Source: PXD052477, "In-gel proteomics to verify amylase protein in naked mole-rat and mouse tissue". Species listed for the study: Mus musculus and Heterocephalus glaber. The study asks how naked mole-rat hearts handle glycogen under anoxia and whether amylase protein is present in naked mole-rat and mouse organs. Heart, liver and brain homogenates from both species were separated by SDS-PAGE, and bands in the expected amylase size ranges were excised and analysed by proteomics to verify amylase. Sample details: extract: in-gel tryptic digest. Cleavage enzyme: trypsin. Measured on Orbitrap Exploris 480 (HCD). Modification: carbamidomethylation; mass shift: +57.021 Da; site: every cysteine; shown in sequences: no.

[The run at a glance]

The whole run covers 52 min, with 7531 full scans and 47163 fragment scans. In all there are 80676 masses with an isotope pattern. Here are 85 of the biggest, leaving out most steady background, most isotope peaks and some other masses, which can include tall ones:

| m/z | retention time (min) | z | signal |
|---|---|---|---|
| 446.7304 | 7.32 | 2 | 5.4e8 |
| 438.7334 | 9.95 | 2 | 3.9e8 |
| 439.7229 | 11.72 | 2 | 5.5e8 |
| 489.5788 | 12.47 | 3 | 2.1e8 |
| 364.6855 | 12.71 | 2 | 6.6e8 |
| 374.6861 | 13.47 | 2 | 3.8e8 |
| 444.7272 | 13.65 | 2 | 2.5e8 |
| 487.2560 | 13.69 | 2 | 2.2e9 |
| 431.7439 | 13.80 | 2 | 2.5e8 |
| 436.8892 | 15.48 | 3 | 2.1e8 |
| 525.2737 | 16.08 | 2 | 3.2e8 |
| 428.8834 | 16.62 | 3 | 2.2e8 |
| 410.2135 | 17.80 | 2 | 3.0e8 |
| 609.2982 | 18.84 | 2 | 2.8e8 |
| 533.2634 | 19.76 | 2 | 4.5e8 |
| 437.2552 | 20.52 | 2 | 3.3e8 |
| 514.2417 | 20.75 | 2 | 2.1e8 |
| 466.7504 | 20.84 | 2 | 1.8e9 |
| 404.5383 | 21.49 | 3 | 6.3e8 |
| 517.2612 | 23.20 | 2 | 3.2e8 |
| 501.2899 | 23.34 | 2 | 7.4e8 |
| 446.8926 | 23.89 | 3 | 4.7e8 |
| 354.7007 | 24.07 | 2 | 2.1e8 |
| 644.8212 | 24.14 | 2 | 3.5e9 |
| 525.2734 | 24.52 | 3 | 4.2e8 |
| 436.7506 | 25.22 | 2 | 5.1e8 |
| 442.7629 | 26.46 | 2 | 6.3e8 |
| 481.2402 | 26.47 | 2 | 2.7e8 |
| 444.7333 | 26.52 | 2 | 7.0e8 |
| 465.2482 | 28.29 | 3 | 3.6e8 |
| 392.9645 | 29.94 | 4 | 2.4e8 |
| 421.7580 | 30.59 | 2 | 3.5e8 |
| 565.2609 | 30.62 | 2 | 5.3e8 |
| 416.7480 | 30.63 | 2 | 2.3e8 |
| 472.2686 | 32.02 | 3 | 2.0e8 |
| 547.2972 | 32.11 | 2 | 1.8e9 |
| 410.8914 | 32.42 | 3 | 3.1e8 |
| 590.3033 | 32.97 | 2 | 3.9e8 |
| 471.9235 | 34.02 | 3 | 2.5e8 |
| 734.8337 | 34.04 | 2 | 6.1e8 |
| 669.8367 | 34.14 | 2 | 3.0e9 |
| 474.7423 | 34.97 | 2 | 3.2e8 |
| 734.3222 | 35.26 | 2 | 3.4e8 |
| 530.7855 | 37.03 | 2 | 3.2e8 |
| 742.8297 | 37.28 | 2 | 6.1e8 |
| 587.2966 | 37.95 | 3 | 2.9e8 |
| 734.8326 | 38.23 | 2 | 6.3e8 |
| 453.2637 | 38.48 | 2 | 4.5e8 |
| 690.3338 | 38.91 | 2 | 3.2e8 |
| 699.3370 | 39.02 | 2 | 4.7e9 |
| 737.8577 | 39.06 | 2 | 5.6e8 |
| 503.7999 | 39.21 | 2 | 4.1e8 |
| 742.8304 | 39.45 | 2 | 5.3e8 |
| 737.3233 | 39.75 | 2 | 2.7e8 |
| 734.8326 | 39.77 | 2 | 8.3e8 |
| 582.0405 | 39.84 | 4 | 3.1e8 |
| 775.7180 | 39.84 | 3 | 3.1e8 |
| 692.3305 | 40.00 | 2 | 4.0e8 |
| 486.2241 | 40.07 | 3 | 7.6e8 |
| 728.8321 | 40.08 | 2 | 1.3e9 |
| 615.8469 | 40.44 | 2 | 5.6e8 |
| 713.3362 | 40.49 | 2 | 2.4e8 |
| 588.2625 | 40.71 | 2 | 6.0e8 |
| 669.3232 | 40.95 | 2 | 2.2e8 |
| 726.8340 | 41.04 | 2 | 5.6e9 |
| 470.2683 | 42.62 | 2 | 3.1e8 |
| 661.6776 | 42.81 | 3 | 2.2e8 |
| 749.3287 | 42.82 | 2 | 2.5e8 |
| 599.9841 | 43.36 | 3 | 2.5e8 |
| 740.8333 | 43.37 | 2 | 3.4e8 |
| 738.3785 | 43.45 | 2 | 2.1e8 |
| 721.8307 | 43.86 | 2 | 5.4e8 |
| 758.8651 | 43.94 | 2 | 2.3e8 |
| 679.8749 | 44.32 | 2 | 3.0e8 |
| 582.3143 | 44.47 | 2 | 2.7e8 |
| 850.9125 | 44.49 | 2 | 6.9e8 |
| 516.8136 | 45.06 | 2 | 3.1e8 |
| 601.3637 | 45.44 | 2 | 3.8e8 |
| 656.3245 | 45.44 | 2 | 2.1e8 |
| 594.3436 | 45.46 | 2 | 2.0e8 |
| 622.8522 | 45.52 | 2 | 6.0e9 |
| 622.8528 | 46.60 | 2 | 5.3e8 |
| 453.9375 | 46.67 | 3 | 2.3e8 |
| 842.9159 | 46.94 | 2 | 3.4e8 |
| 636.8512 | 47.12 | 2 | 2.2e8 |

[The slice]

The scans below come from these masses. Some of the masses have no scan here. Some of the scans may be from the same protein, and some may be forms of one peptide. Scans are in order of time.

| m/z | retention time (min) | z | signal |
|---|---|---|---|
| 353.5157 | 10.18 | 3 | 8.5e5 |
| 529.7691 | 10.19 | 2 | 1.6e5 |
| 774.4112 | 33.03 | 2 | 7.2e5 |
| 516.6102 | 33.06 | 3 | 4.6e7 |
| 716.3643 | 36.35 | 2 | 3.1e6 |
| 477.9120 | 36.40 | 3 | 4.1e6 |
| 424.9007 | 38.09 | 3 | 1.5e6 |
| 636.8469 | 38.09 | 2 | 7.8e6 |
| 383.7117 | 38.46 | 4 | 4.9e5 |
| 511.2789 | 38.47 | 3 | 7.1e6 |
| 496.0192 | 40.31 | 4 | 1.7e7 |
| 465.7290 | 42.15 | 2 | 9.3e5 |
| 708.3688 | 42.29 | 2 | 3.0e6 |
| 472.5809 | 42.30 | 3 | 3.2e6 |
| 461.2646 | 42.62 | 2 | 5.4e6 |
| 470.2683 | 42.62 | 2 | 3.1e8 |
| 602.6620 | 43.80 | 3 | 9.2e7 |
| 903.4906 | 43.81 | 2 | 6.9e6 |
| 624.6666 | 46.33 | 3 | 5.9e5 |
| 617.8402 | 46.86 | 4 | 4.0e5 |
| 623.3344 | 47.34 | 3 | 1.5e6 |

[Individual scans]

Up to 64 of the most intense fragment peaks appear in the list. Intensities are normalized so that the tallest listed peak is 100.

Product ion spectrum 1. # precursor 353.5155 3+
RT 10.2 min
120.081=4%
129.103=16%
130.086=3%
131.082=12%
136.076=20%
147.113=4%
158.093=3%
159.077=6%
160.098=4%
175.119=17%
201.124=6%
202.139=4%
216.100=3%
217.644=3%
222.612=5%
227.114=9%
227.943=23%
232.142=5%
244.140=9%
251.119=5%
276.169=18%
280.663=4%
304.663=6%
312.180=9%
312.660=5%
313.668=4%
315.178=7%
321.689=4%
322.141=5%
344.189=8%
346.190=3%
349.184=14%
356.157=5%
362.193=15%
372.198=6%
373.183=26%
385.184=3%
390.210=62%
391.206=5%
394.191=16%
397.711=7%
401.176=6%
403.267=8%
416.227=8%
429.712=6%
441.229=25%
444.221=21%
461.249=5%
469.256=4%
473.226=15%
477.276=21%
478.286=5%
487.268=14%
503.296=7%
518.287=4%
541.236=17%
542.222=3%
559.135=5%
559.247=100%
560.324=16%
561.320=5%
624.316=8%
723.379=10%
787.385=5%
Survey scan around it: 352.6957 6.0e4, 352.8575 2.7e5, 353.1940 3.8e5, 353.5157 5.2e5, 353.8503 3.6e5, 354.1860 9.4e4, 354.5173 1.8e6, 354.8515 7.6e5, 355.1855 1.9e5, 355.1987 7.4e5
Annotation:
175.119 y1 +R
349.184 y3 +SS
477.276 y4 +K
624.316 y5 +M[Oxidation]
312.660 y5(2+)
787.385 y6 +Y
394.191 y6(2+)
429.712 y7(2+) +A
473.226 y8(2+) +S
201.124 b2 +IS
158.093 y1-NH3
244.140 y2-H2O
280.663 y5-CH4SO(2+)
723.379 y6-CH4SO
362.193 y6-CH4SO(2+)
385.184 y6-H2O(2+)
397.711 y7-CH4SO(2+)
441.229 y8-CH4SO(2+)
322.141 internal SAY
136.076 Y immonium
Proposed peptide: ISAYM[Oxidation]KSSR
Reliability: 99%

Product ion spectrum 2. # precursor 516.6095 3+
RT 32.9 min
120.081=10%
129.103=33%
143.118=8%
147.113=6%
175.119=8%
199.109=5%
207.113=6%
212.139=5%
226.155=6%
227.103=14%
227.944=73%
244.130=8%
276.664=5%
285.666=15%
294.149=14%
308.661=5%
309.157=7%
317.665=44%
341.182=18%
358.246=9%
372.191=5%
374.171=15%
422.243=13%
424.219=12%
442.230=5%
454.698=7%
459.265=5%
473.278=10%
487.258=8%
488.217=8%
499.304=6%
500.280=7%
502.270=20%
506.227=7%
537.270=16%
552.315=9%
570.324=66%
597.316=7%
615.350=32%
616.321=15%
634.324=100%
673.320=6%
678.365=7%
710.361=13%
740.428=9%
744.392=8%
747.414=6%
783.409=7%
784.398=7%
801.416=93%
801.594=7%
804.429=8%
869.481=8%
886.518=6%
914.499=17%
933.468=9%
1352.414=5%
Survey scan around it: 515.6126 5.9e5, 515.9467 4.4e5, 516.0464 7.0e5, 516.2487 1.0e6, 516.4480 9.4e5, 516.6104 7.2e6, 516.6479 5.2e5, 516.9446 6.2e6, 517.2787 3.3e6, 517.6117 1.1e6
Annotation:
147.113 y1 +K
294.149 y2 +M[Oxidation]
422.243 y3 +K
537.270 y4 +D
634.324 y5 +P
317.665 y5(2+)
747.414 y6 +L
804.429 y7 +G
933.468 y8 +E
597.316 y10(2+) +FL
710.361 y12(2+) +PE
226.155 b2 +KP
502.270 b4 +EF
615.350 b5 +L
744.392 b6 +E
801.416 b7 +G
914.499 b8 +L
129.103 y1-H2O
358.246 y3-CH4SO
570.324 y5-CH4SO
285.666 y5-CH4SO(2+)
308.661 y5-H2O(2+)
740.428 y7-CH4SO
678.365 y12-CH4SO(2+)
783.409 b7-H2O
199.109 internal PE-CO
227.103 internal PE
244.130 internal DK
341.182 internal PDK
374.171 internal PEF
487.258 internal PEFL
488.217 internal PDKM[Oxidation]
673.320 internal PEFLEG
120.081 F immonium
Proposed peptide: KPEFLEGLPDKM[Oxidation]K
Reliability: 99%

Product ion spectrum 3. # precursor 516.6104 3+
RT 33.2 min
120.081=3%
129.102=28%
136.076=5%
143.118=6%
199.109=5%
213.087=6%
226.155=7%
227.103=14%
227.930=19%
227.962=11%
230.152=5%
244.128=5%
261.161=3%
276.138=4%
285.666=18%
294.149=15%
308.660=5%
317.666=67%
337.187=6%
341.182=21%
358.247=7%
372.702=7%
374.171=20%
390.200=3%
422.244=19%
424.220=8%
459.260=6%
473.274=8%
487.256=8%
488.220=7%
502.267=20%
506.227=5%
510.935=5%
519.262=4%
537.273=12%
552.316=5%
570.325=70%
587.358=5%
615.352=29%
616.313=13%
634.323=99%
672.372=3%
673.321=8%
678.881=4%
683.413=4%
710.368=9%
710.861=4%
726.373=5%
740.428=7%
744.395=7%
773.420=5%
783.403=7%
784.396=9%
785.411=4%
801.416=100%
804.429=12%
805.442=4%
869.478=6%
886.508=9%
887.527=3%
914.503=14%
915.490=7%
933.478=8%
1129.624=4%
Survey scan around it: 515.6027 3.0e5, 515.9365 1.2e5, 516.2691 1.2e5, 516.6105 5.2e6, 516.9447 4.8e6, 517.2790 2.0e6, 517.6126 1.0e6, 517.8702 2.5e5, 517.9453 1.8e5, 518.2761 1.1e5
Same precursor as scan 2 and at about the same time. The peaks in common include scan 2's y2, y3, y4, y5, y5(2+), y7, y8 and y12(2+).
Annotation:
294.149 y2 +M[Oxidation]K
422.244 y3 +K
537.273 y4 +D
634.323 y5 +P
317.666 y5(2+)
804.429 y7 +GL
933.478 y8 +E
710.368 y12(2+)
226.155 b2 +KP
502.267 b4 +EF
615.352 b5 +L
744.395 b6 +E
372.702 b6(2+)
801.416 b7 +G
914.503 b8 +L
129.102 y1-H2O
230.152 y2-CH4SO
276.138 y2-H2O
358.247 y3-CH4SO
473.274 y4-CH4SO
519.262 y4-H2O
570.325 y5-CH4SO
616.313 y5-H2O
285.666 y5-CH4SO(2+)
308.660 y5-H2O(2+)
683.413 y6-CH4SO
740.428 y7-CH4SO
869.478 y8-CH4SO
1129.624 y10-CH4SO
337.187 b3-H2O
783.403 b7-H2O
784.396 b7-NH3
587.358 a5
773.420 a7
886.508 a8
510.935 prec-NH3(3+)
199.109 internal PE-CO
213.087 internal PD
227.103 internal PE
244.128 internal DK
261.161 internal FL
341.182 internal PDK
374.171 internal PEF
390.200 internal EFL
487.256 internal PEFL
488.220 internal PDKM[Oxidation]
673.321 internal PEFLEG
120.081 F immonium
Proposed peptide: KPEFLEGLPDKM[Oxidation]K
Reliability: 99%

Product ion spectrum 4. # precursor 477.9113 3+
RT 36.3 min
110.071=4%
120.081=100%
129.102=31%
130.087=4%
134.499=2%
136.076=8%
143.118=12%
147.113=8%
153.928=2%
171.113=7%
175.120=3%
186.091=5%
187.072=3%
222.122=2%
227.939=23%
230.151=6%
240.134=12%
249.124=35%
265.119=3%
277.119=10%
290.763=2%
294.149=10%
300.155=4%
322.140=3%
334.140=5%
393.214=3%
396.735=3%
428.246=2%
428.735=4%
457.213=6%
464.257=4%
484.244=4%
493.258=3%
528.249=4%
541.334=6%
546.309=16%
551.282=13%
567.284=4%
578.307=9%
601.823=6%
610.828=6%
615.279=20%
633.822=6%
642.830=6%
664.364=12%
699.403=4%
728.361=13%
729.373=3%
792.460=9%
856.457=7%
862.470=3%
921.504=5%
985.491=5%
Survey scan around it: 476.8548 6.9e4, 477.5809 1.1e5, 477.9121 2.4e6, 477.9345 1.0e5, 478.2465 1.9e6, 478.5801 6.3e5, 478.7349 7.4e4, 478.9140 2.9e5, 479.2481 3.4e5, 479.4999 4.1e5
Annotation:
147.113 y1 +K
294.149 y2 +M[Oxidation]
457.213 y3 +Y
528.249 y4 +A
615.279 y5 +S
728.361 y6 +I
856.457 y7 +K
428.735 y7(2+)
493.258 y8(2+) +E
578.307 y10(2+) +GL
642.830 y11(2+) +E
277.119 b2 +FE
334.140 b3 +G
129.102 y1-H2O
130.087 y1-NH3
230.151 y2-CH4SO
393.214 y3-CH4SO
551.282 y5-CH4SO
664.364 y6-CH4SO
792.460 y7-CH4SO
396.735 y7-CH4SO(2+)
921.504 y8-CH4SO
546.309 y10-CH4SO(2+)
610.828 y11-CH4SO(2+)
633.822 y11-H2O(2+)
249.124 a2
143.118 internal GL-CO
171.113 internal GL
187.072 internal EG
300.155 internal EGL
322.140 internal SAY
120.081 F immonium
136.076 Y immonium
Proposed peptide: FEGLEKISAYM[Oxidation]K
Reliability: 99%

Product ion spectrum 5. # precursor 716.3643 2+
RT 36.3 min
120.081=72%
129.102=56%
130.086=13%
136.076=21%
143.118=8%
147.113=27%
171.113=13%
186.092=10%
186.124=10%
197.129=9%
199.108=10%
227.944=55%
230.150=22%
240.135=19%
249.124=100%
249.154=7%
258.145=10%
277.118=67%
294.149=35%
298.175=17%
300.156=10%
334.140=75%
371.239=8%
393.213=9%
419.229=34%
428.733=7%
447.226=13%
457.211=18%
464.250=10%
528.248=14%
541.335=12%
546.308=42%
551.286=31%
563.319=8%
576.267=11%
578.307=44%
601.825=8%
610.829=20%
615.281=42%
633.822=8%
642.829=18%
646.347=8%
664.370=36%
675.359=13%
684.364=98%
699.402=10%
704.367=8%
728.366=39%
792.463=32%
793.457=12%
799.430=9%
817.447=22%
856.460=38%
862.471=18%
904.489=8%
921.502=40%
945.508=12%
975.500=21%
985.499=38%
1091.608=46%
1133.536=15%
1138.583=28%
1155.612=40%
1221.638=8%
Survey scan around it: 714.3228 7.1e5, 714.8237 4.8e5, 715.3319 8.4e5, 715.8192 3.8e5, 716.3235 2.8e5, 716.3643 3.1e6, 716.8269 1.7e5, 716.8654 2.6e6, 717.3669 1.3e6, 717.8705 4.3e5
Same neutral mass as scan 4, in a different charge state and at about the same time. Shared peaks include scan 4's y3, y4, y5, y6, y7, y7(2+), y10(2+) and y11(2+).
Annotation:
147.113 y1 +K
294.149 y2 +M[Oxidation]
457.211 y3 +Y
528.248 y4 +A
615.281 y5 +S
728.366 y6 +I
856.460 y7 +K
428.733 y7(2+)
985.499 y8 +E
1155.612 y10 +GL
578.307 y10(2+)
642.829 y11(2+) +E
277.118 b2 +FE
334.140 b3 +G
447.226 b4 +L
576.267 b5 +E
704.367 b6 +K
817.447 b7 +I
1138.583 b10 +SAY
129.102 y1-H2O
130.086 y1-NH3
230.150 y2-CH4SO
393.213 y3-CH4SO
464.250 y4-CH4SO
551.286 y5-CH4SO
664.370 y6-CH4SO
792.463 y7-CH4SO
921.502 y8-CH4SO
1091.608 y10-CH4SO
546.308 y10-CH4SO(2+)
610.829 y11-CH4SO(2+)
633.822 y11-H2O(2+)
799.430 b7-H2O
249.124 a2
419.229 a4
684.364 prec-CH4SO(2+)
143.118 internal GL-CO
171.113 internal GL
240.135 internal EK-H2O
258.145 internal EK
300.156 internal EGL
120.081 F immonium
136.076 Y immonium
Proposed peptide: FEGLEKISAYM[Oxidation]K
Reliability: 99%

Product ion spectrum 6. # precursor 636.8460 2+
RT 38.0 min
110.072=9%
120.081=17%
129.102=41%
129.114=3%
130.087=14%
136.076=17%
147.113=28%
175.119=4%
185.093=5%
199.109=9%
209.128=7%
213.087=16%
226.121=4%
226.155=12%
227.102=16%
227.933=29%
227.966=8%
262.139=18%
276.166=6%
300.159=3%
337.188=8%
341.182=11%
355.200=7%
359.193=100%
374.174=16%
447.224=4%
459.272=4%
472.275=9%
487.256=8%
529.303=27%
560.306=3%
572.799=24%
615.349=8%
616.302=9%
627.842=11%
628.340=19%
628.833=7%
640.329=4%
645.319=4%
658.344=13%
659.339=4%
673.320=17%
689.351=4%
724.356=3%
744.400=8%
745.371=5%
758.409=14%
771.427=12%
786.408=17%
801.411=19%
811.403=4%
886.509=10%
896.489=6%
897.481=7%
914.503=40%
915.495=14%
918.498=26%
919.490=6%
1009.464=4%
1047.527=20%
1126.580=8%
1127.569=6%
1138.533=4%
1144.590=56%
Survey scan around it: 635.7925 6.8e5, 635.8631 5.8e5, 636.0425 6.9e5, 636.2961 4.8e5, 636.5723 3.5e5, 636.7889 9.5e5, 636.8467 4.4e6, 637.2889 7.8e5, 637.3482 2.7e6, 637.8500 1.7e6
Compared with scan 2, this peptide measures about 275.13 Da lighter. The peaks in common include scan 2's b2, b5, b6, b7, b8 and y1. Shifted by that mass: scan 2's y4 to 262.139 (y2 here), y5 to 359.193 (y3 here), y6 to 472.275 (y4 here), y7 to 529.303 (y5 here), y8 to 658.344 (y6 here).
Annotation:
147.113 y1 +K
262.139 y2 +D
359.193 y3 +P
472.275 y4 +L
529.303 y5 +G
658.344 y6 +E
771.427 y7 +L
918.498 y8 +F
1047.527 y9 +E
1144.590 y10 +P
572.799 y10(2+)
226.155 b2 +KP
355.200 b3 +E
615.349 b5 +FL
744.400 b6 +E
801.411 b7 +G
914.503 b8 +L
1126.580 b10 +PD
129.102 y1-H2O
130.087 y1-NH3
341.182 y3-H2O
640.329 y6-H2O
1127.569 y10-NH3
209.128 b2-NH3
337.188 b3-H2O
896.489 b8-H2O
897.481 b8-NH3
886.509 a8
627.842 prec-H2O(2+)
628.340 prec-NH3(2+)
185.093 internal PD-CO
199.109 internal PE-CO
213.087 internal PD
227.102 internal PE
374.174 internal PEF
447.224 internal FLEG
487.256 internal PEFL
616.302 internal PEFLE
673.320 internal PEFLEG
120.081 F immonium
Proposed peptide: KPEFLEGLPDK
Reliability: 99%

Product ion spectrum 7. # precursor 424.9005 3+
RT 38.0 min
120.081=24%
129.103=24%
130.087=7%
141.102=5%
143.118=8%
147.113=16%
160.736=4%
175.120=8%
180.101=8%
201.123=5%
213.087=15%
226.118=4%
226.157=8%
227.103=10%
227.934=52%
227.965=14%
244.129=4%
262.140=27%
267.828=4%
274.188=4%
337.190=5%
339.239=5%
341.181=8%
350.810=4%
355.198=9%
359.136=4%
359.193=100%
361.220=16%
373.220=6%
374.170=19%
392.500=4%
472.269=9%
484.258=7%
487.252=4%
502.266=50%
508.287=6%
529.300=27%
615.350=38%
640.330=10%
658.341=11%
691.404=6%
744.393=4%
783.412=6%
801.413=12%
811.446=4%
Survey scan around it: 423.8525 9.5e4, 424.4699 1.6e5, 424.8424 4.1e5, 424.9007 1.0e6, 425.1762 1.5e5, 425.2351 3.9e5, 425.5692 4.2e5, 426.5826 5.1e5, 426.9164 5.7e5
Same neutral mass as scan 6, in a different charge state and at about the same time. Shared peaks include scan 6's b5, b6, b7, y1, y2, y3, y5 and y6.
Annotation:
147.113 y1 +K
262.140 y2 +D
359.193 y3 +P
180.101 y3(2+)
529.300 y5 +GL
658.341 y6 +E
226.157 b2 +KP
355.198 b3 +E
502.266 b4 +F
615.350 b5 +L
744.393 b6 +E
801.413 b7 +G
129.103 y1-H2O
130.087 y1-NH3
244.129 y2-H2O
341.181 y3-H2O
640.330 y6-H2O
337.190 b3-H2O
484.258 b4-H2O
783.412 b7-H2O
213.087 internal PD
227.103 internal PE
374.170 internal PEF
487.252 internal PEFL
120.081 F immonium
Proposed peptide: KPEFLEGLPDK
Reliability: 99%

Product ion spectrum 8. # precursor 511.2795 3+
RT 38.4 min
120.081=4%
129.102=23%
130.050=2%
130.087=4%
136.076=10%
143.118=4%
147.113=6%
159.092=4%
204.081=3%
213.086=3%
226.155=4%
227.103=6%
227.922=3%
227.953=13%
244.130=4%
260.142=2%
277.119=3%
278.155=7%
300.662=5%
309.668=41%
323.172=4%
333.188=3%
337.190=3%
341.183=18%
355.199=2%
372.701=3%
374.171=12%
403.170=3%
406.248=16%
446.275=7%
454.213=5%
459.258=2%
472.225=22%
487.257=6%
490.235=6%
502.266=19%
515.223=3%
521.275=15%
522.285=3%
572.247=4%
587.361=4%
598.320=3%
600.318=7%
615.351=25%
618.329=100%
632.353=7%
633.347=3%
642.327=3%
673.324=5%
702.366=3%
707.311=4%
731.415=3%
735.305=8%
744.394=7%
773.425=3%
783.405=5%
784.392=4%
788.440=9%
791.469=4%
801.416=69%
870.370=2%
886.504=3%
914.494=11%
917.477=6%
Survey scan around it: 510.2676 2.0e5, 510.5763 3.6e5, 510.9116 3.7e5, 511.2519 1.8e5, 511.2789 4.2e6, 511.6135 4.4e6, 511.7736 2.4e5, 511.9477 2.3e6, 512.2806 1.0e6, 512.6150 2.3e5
Relative to scan 2, this peptide measures about 15.99 Da lighter. Shared peaks include that scan's b2, b4, b5, b6, b7, b8 and y1. Shifted by that mass, divided by the ion's charge: that scan's y2 to 278.155, y3 to 406.248, y4 to 521.275, y5 to 618.329, y5(2+) to 309.668.
Annotation:
147.113 y1 +K
278.155 y2 +M
406.248 y3 +K
521.275 y4 +D
618.329 y5 +P
309.668 y5(2+)
731.415 y6 +L
788.440 y7 +G
917.477 y8 +E
702.366 y12(2+)
226.155 b2 +KP
355.199 b3 +E
502.266 b4 +F
615.351 b5 +L
744.394 b6 +E
372.701 b6(2+)
801.416 b7 +G
914.494 b8 +L
129.102 y1-H2O
130.087 y1-NH3
260.142 y2-H2O
600.318 y5-H2O
300.662 y5-H2O(2+)
337.190 b3-H2O
598.320 b5-NH3
783.405 b7-H2O
784.392 b7-NH3
773.425 a7
886.504 a8
213.086 internal PD
227.103 internal PE
244.130 internal DK
277.119 internal EF
341.183 internal PDK
374.171 internal PEF
472.225 internal PDKM
487.257 internal PEFL
673.324 internal PEFLEG
120.081 F immonium
Proposed peptide: KPEFLEGLPDKMK
Reliability: 99%

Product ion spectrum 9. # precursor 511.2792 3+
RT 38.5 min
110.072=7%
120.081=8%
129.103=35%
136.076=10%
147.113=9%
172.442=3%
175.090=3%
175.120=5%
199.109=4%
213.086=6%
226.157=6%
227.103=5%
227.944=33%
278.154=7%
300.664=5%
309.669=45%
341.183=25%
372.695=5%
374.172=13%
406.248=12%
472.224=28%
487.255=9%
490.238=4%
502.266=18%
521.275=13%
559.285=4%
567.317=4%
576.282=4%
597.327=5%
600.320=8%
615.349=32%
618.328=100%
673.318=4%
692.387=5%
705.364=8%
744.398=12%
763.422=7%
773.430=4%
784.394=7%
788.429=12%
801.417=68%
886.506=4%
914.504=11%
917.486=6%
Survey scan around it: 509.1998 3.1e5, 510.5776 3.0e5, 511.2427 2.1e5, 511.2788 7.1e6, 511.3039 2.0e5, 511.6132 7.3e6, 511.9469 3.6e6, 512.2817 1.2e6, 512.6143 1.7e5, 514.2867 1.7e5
The same precursor as scan 8 and at about the same time. Shared peaks include scan 8's y1, y2, y3, y4, y5, y5(2+), y7 and y8.
Annotation:
147.113 y1 +K
278.154 y2 +M
406.248 y3 +K
521.275 y4 +D
618.328 y5 +P
309.669 y5(2+)
788.429 y7 +GL
917.486 y8 +E
226.157 b2 +KP
502.266 b4 +EF
615.349 b5 +L
744.398 b6 +E
372.695 b6(2+)
801.417 b7 +G
914.504 b8 +L
129.103 y1-H2O
600.320 y5-H2O
300.664 y5-H2O(2+)
784.394 b7-NH3
886.506 a8
199.109 internal PE-CO
213.086 internal PD
227.103 internal PE
341.183 internal PDK
374.172 internal PEF
472.224 internal PDKM
487.255 internal PEFL
673.318 internal PEFLEG
120.081 F immonium
Proposed peptide: KPEFLEGLPDKMK
Reliability: 99%

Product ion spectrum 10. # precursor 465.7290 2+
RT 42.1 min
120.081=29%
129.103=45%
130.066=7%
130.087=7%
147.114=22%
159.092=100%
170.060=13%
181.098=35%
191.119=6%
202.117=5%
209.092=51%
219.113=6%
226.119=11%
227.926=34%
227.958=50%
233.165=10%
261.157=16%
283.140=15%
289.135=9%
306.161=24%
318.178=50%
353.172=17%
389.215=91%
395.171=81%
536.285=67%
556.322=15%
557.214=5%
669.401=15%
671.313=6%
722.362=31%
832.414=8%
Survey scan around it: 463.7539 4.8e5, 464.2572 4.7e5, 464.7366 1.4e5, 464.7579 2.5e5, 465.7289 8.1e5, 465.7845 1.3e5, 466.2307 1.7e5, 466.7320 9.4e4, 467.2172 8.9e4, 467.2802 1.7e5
Annotation:
147.114 y1 +K
261.157 y2 +N
318.178 y3 +G
389.215 y4 +A
536.285 y5 +F
722.362 y6 +W
209.092 b2 +[Gln->pyro-Glu]-QP
395.171 b3 +W
129.103 y1-H2O
130.087 y1-NH3
353.172 y6-NH3(2+)
181.098 a2
191.119 internal FA-CO
219.113 internal FA
120.081 F immonium
159.092 W immonium
Proposed peptide: [Gln->pyro-Glu]-QPWFAGNK
Reliability: 99%

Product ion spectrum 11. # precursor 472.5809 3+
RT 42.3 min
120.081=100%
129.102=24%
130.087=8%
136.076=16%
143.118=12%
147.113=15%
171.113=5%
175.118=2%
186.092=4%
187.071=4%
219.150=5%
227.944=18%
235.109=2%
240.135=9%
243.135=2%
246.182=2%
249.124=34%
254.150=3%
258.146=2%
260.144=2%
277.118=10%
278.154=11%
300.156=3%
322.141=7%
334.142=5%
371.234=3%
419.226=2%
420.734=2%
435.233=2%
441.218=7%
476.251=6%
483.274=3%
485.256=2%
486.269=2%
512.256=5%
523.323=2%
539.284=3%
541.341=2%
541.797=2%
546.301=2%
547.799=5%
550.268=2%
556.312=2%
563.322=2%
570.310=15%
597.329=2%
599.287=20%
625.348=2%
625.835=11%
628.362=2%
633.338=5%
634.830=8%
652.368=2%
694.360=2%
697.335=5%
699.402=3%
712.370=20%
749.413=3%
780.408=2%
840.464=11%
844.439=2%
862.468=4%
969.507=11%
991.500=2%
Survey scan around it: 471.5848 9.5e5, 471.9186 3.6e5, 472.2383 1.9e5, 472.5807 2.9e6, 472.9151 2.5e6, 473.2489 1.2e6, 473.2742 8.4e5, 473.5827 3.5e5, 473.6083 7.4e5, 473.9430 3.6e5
Against scan 4, the neutral mass is about 15.99 Da lighter. Shared peaks include scan 4's b2, b3 and y1. Moved by the same mass: scan 4's y2 to 278.154, y3 to 441.218, y4 to 512.256, y5 to 599.287, y6 to 712.370.
Annotation:
147.113 y1 +K
278.154 y2 +M
441.218 y3 +Y
512.256 y4 +A
599.287 y5 +S
712.370 y6 +I
840.464 y7 +K
420.734 y7(2+)
969.507 y8 +E
485.256 y8(2+)
541.797 y9(2+) +L
570.310 y10(2+) +G
634.830 y11(2+) +E
277.118 b2 +FE
334.142 b3 +G
129.102 y1-H2O
130.087 y1-NH3
260.144 y2-H2O
694.360 y6-H2O
476.251 y8-H2O(2+)
249.124 a2
143.118 internal GL-CO
171.113 internal GL
187.071 internal EG
235.109 internal AY
240.135 internal EK-H2O
243.135 internal LE
258.146 internal EK
300.156 internal EGL
322.141 internal SAY
120.081 F immonium
136.076 Y immonium
Proposed peptide: FEGLEKISAYMK
Reliability: 99%

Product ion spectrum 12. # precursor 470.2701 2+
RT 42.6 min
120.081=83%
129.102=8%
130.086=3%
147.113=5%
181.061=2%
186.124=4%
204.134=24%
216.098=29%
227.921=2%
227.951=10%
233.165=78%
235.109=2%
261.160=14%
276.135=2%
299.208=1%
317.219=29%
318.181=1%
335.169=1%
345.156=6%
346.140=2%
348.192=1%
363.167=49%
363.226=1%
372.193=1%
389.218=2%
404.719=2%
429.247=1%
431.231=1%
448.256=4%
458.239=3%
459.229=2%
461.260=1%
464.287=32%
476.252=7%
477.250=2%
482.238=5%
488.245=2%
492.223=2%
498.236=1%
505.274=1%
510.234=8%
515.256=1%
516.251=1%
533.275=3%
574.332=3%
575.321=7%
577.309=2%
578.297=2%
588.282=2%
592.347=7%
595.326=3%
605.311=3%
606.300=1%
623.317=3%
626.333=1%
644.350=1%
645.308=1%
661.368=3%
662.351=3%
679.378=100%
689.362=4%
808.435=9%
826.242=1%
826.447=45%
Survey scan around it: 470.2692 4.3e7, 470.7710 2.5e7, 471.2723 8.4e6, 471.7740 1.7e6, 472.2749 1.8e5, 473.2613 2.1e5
Annotation:
147.113 y1 +K
204.134 y2 +G
317.219 y3 +L
464.287 y4 +F
592.347 y5 +Q
679.378 y6 +S
826.447 y7 +F
261.160 b2 +LF
348.192 b3 +S
476.252 b4 +Q
623.317 b5 +F
129.102 y1-H2O
130.086 y1-NH3
186.124 y2-H2O
299.208 y3-H2O
575.321 y5-NH3
661.368 y6-H2O
662.351 y6-NH3
808.435 y7-H2O
404.719 y7-H2O(2+)
458.239 b4-H2O
459.229 b4-NH3
605.311 b5-H2O
233.165 a2
448.256 a4
595.326 a5
461.260 prec-H2O(2+)
216.098 internal SQ
235.109 internal FS
276.135 internal QF
318.181 internal FLG
345.156 internal FSQ-H2O
363.167 internal FSQ
389.218 internal QFL
510.234 internal FSQF
120.081 F immonium
Proposed peptide: LFSQFLGK
Reliability: 99%

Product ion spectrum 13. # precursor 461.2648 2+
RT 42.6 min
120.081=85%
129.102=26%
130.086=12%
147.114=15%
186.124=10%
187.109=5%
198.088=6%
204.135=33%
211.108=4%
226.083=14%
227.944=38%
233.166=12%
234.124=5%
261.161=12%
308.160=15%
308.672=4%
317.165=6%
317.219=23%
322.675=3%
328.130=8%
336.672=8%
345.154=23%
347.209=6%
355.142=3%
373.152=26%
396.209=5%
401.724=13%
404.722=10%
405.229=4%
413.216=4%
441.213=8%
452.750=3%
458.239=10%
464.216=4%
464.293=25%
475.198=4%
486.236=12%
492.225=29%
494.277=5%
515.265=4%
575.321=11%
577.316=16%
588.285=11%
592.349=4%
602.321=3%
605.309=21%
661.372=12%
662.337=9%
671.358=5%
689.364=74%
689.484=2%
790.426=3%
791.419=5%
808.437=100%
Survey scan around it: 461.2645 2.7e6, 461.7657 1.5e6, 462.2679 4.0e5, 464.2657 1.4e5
Relative to scan 12, this peptide measures about 18.01 Da lighter. Recurring here: that scan's b2, y1, y2, y3, y4 and y5. Shifted by that mass: that scan's b4 to 458.239, b5 to 605.309, y6 to 661.372, y7 to 808.437.
Annotation:
147.114 y1 +K
204.135 y2 +G
317.219 y3 +L
464.293 y4 +F
592.349 y5 +Q
661.372 y6 +S[Dehydrated]
808.437 y7 +F
404.722 y7(2+)
261.161 b2 +LF
458.239 b4 +S[Dehydrated]Q
605.309 b5 +F
129.102 y1-H2O
130.086 y1-NH3
186.124 y2-H2O
187.109 y2-NH3
575.321 y5-NH3
322.675 y6-NH3(2+)
790.426 y7-H2O
791.419 y7-NH3
396.209 y7-NH3(2+)
441.213 b4-NH3
588.285 b5-NH3
233.166 a2
577.316 a5
452.750 prec-NH3(2+)
198.088 internal S[Dehydrated]Q
492.225 internal FS[Dehydrated]QF
120.081 F immonium
Proposed peptide: LFS[Dehydrated]QFLGK
Reliability: 90%

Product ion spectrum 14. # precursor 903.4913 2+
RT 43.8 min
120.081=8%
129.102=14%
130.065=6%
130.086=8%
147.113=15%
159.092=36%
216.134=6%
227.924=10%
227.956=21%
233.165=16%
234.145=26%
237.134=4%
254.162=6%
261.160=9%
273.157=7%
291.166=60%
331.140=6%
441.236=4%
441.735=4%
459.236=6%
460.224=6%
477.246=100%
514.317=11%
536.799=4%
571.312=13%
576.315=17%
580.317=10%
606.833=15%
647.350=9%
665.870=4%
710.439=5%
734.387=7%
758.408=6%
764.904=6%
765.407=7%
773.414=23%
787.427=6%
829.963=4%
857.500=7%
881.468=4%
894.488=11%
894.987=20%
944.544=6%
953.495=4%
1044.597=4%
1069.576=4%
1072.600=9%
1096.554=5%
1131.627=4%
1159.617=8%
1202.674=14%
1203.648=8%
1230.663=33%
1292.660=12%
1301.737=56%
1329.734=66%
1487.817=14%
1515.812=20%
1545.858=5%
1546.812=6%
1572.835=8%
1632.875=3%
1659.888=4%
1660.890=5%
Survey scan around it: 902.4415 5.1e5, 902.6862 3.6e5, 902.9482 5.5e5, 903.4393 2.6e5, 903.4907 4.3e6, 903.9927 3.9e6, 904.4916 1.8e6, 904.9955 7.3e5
Annotation:
147.113 y1 +K
234.145 y2 +S
291.166 y3 +G
477.246 y4 +W
576.315 y5 +V
647.350 y6 +A
734.387 y7 +S
1096.554 y10 +FSQ
1292.660 y12 +PV
773.414 y14(2+) +PR
829.963 y15(2+) +L
261.160 b2 +FL
514.317 b4 +PR
710.439 b6 +PV
857.500 b7 +F
944.544 b8 +S
1072.600 b9 +Q
536.799 b9(2+)
1159.617 b10 +S
580.317 b10(2+)
1230.663 b11 +A
1329.734 b12 +V
1515.812 b13 +W
758.408 b13(2+)
1572.835 b14 +G
1659.888 b15 +S
129.102 y1-H2O
130.086 y1-NH3
216.134 y2-H2O
273.157 y3-H2O
459.236 y4-H2O
460.224 y4-NH3
764.904 y14-NH3(2+)
571.312 b10-H2O(2+)
606.833 b11-H2O(2+)
233.165 a2
1044.597 a9
1131.627 a10
1202.674 a11
1301.737 a12
1487.817 a13
894.488 prec-H2O(2+)
894.987 prec-NH3(2+)
254.162 internal PR
331.140 internal WGS
120.081 F immonium
159.092 W immonium
765.407 y14-NH3(2+)+i
1660.890 b15+i
Proposed peptide: FLPRPVFSQSAVWGSK
Reliability: 99%

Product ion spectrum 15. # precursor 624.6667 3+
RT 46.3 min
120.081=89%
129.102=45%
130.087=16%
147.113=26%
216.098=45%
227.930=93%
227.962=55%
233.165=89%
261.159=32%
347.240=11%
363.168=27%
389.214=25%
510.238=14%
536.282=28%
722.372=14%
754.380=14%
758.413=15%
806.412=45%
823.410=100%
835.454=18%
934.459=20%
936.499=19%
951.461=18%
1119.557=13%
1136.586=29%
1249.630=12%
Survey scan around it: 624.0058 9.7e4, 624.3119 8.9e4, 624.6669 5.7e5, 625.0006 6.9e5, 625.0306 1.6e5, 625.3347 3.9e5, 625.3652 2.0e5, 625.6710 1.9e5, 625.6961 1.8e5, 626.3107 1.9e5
Compared with scan 12, this peptide measures about 932.45 Da heavier. The peaks in common include that scan's b2 and y1. Shifted by that mass: that scan's y2 to 1136.586 (y10 here).
Annotation:
147.113 y1 +K
389.214 y4 +AGN
536.282 y5 +F
823.410 y7 +PW[Trp->Kynurenin]
951.461 y8 +Q
1136.586 y10 +GK
261.159 b2 +LF
806.412 b14(2+)
129.102 y1-H2O
130.087 y1-NH3
1119.557 y10-NH3
754.380 y13-NH3(2+)
233.165 a2
936.499 prec(2+)
216.098 internal SQ
363.168 internal FSQ
510.238 internal FSQF
120.081 F immonium
Proposed peptide: LFSQFLGKQPW[Trp->Kynurenin]FAGNK
Reliability: 80%

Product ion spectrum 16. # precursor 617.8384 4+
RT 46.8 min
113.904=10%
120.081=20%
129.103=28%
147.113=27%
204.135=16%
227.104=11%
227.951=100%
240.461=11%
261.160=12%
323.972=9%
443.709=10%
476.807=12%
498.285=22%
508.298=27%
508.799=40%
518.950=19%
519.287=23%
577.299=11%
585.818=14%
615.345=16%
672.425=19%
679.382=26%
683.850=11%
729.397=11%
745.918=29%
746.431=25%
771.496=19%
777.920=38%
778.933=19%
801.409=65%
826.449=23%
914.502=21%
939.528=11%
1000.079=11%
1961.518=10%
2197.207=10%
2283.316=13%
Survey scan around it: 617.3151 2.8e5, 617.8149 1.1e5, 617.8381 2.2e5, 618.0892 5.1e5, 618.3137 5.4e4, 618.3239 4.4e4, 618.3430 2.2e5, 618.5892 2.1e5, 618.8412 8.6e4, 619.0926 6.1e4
Relative to scan 3, this peptide measures about 920.52 Da heavier. Recurring here: that scan's b5, b7 and b8. Shifted by that mass, divided by the ion's charge: scan 3's y5(2+) to 777.920 (y13(2+) here).
Annotation:
147.113 y1 +K
204.135 y2 +G
679.382 y6
826.449 y7 +F
939.528 y8 +L
729.397 y12(2+)
777.920 y13(2+) +P
518.950 y13(3+)
585.818 y20(4+)
615.345 b5
801.409 b7 +EG
914.502 b8 +L
129.103 y1-H2O
120.081 F immonium
519.287 y13(3+)+i
Proposed peptide: KPEFLEGLPDKM[Oxidation]KLFSQFLGK
Reliability: 90%

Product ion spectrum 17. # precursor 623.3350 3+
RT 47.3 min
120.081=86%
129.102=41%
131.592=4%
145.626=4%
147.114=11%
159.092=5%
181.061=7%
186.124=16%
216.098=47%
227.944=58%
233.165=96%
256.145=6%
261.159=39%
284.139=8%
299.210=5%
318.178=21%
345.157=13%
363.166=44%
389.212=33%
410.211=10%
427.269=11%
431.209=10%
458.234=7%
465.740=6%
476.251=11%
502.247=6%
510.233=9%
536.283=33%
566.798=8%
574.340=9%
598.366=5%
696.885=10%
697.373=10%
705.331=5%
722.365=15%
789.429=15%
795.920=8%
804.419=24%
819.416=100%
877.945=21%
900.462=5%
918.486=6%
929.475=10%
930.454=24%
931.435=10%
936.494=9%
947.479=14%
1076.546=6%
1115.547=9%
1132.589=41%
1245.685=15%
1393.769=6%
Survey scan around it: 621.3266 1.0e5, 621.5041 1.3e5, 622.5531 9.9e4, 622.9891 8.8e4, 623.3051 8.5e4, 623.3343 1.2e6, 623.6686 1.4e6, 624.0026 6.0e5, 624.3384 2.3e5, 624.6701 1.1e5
Compared with scan 12, this peptide measures about 928.46 Da heavier. The peaks in common include that scan's b2, b4 and y1. Shifted by that mass: that scan's y2 to 1132.589 (y10 here), y3 to 1245.685 (y11 here).
Annotation:
147.114 y1 +K
318.178 y3 +GN
389.212 y4 +A
536.283 y5 +F
722.365 y6 +W
819.416 y7 +P
410.211 y7(2+)
947.479 y8 +Q
1132.589 y10 +GK
566.798 y10(2+)
1245.685 y11 +L
696.885 y12(2+) +F
877.945 y15(2+) +FSQ
261.159 b2 +LF
476.251 b4 +SQ
804.419 b14(2+)
129.102 y1-H2O
705.331 y6-NH3
930.454 y8-NH3
1115.547 y10-NH3
458.234 b4-H2O
795.920 b14-NH3(2+)
233.165 a2
186.124 internal GK
216.098 internal SQ
256.145 internal PW-CO
284.139 internal PW
299.210 internal LGK
345.157 internal FSQ-H2O
363.166 internal FSQ
427.269 internal LGKQ
431.209 internal PWF
502.247 internal PWFA
510.233 internal FSQF
120.081 F immonium
159.092 W immonium
Proposed peptide: LFSQFLGKQPWFAGNK
Reliability: 99%

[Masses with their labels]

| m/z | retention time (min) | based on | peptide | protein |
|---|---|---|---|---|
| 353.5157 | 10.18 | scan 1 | ISAYM[Oxidation]KSSR | Glutathione S-transferase (G5BQX2) (or a close relative) |
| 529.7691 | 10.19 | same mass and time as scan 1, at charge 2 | ISAYM[Oxidation]KSSR | Glutathione S-transferase (G5BQX2) (or a close relative) |
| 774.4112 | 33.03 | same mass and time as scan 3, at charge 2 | KPEFLEGLPDKM[Oxidation]K | Glutathione S-transferase (G5BQX2) |
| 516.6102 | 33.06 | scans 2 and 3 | KPEFLEGLPDKM[Oxidation]K | Glutathione S-transferase (G5BQX2) |
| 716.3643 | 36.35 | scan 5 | FEGLEKISAYM[Oxidation]K | Glutathione S-transferase (G5BQX2) |
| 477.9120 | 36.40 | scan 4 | FEGLEKISAYM[Oxidation]K | Glutathione S-transferase (G5BQX2) |
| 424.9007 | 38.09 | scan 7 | KPEFLEGLPDK | Glutathione S-transferase (G5BQX2) |
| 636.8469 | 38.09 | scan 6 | KPEFLEGLPDK | Glutathione S-transferase (G5BQX2) |
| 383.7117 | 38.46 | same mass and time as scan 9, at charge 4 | KPEFLEGLPDKMK | Glutathione S-transferase (G5BQX2) |
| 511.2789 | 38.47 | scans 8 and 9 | KPEFLEGLPDKMK | Glutathione S-transferase (G5BQX2) |
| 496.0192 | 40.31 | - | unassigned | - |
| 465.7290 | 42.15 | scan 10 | [Gln->pyro-Glu]-QPWFAGNK | Glutathione S-transferase (G5BQX2) |
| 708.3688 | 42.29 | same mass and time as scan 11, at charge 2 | FEGLEKISAYMK | Glutathione S-transferase (G5BQX2) |
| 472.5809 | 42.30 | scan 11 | FEGLEKISAYMK | Glutathione S-transferase (G5BQX2) |
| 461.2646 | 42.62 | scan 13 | LFS[Dehydrated]QFLGK | Glutathione S-transferase (G5BQX2) |
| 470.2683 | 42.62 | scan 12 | LFSQFLGK | Glutathione S-transferase (G5BQX2) |
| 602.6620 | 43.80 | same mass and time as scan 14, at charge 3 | FLPRPVFSQSAVWGSK | Glutathione S-transferase (G5BQX2) |
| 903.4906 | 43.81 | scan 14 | FLPRPVFSQSAVWGSK | Glutathione S-transferase (G5BQX2) |
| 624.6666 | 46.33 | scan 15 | LFSQFLGKQPW[Trp->Kynurenin]FAGNK (uncertain) | Glutathione S-transferase (G5BQX2), if the peptide is right |
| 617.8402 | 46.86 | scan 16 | KPEFLEGLPDKM[Oxidation]KLFSQFLGK | Glutathione S-transferase (G5BQX2) |
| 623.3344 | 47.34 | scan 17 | LFSQFLGKQPWFAGNK | Glutathione S-transferase (G5BQX2) |

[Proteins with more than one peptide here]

- Scans 1, 2, 3, 4, 5, 6, 7, 8, 9, 10, 11, 12, 13, 14, 16 and 17: 9 peptides of Glutathione S-transferase (LOC101705794, G5BQX2, Heterocephalus glaber). These scans cover residues 124-152 and 188-218 of its 218 residues. 1 of the peptides could also come from a close relative. Scan 15 may belong here too.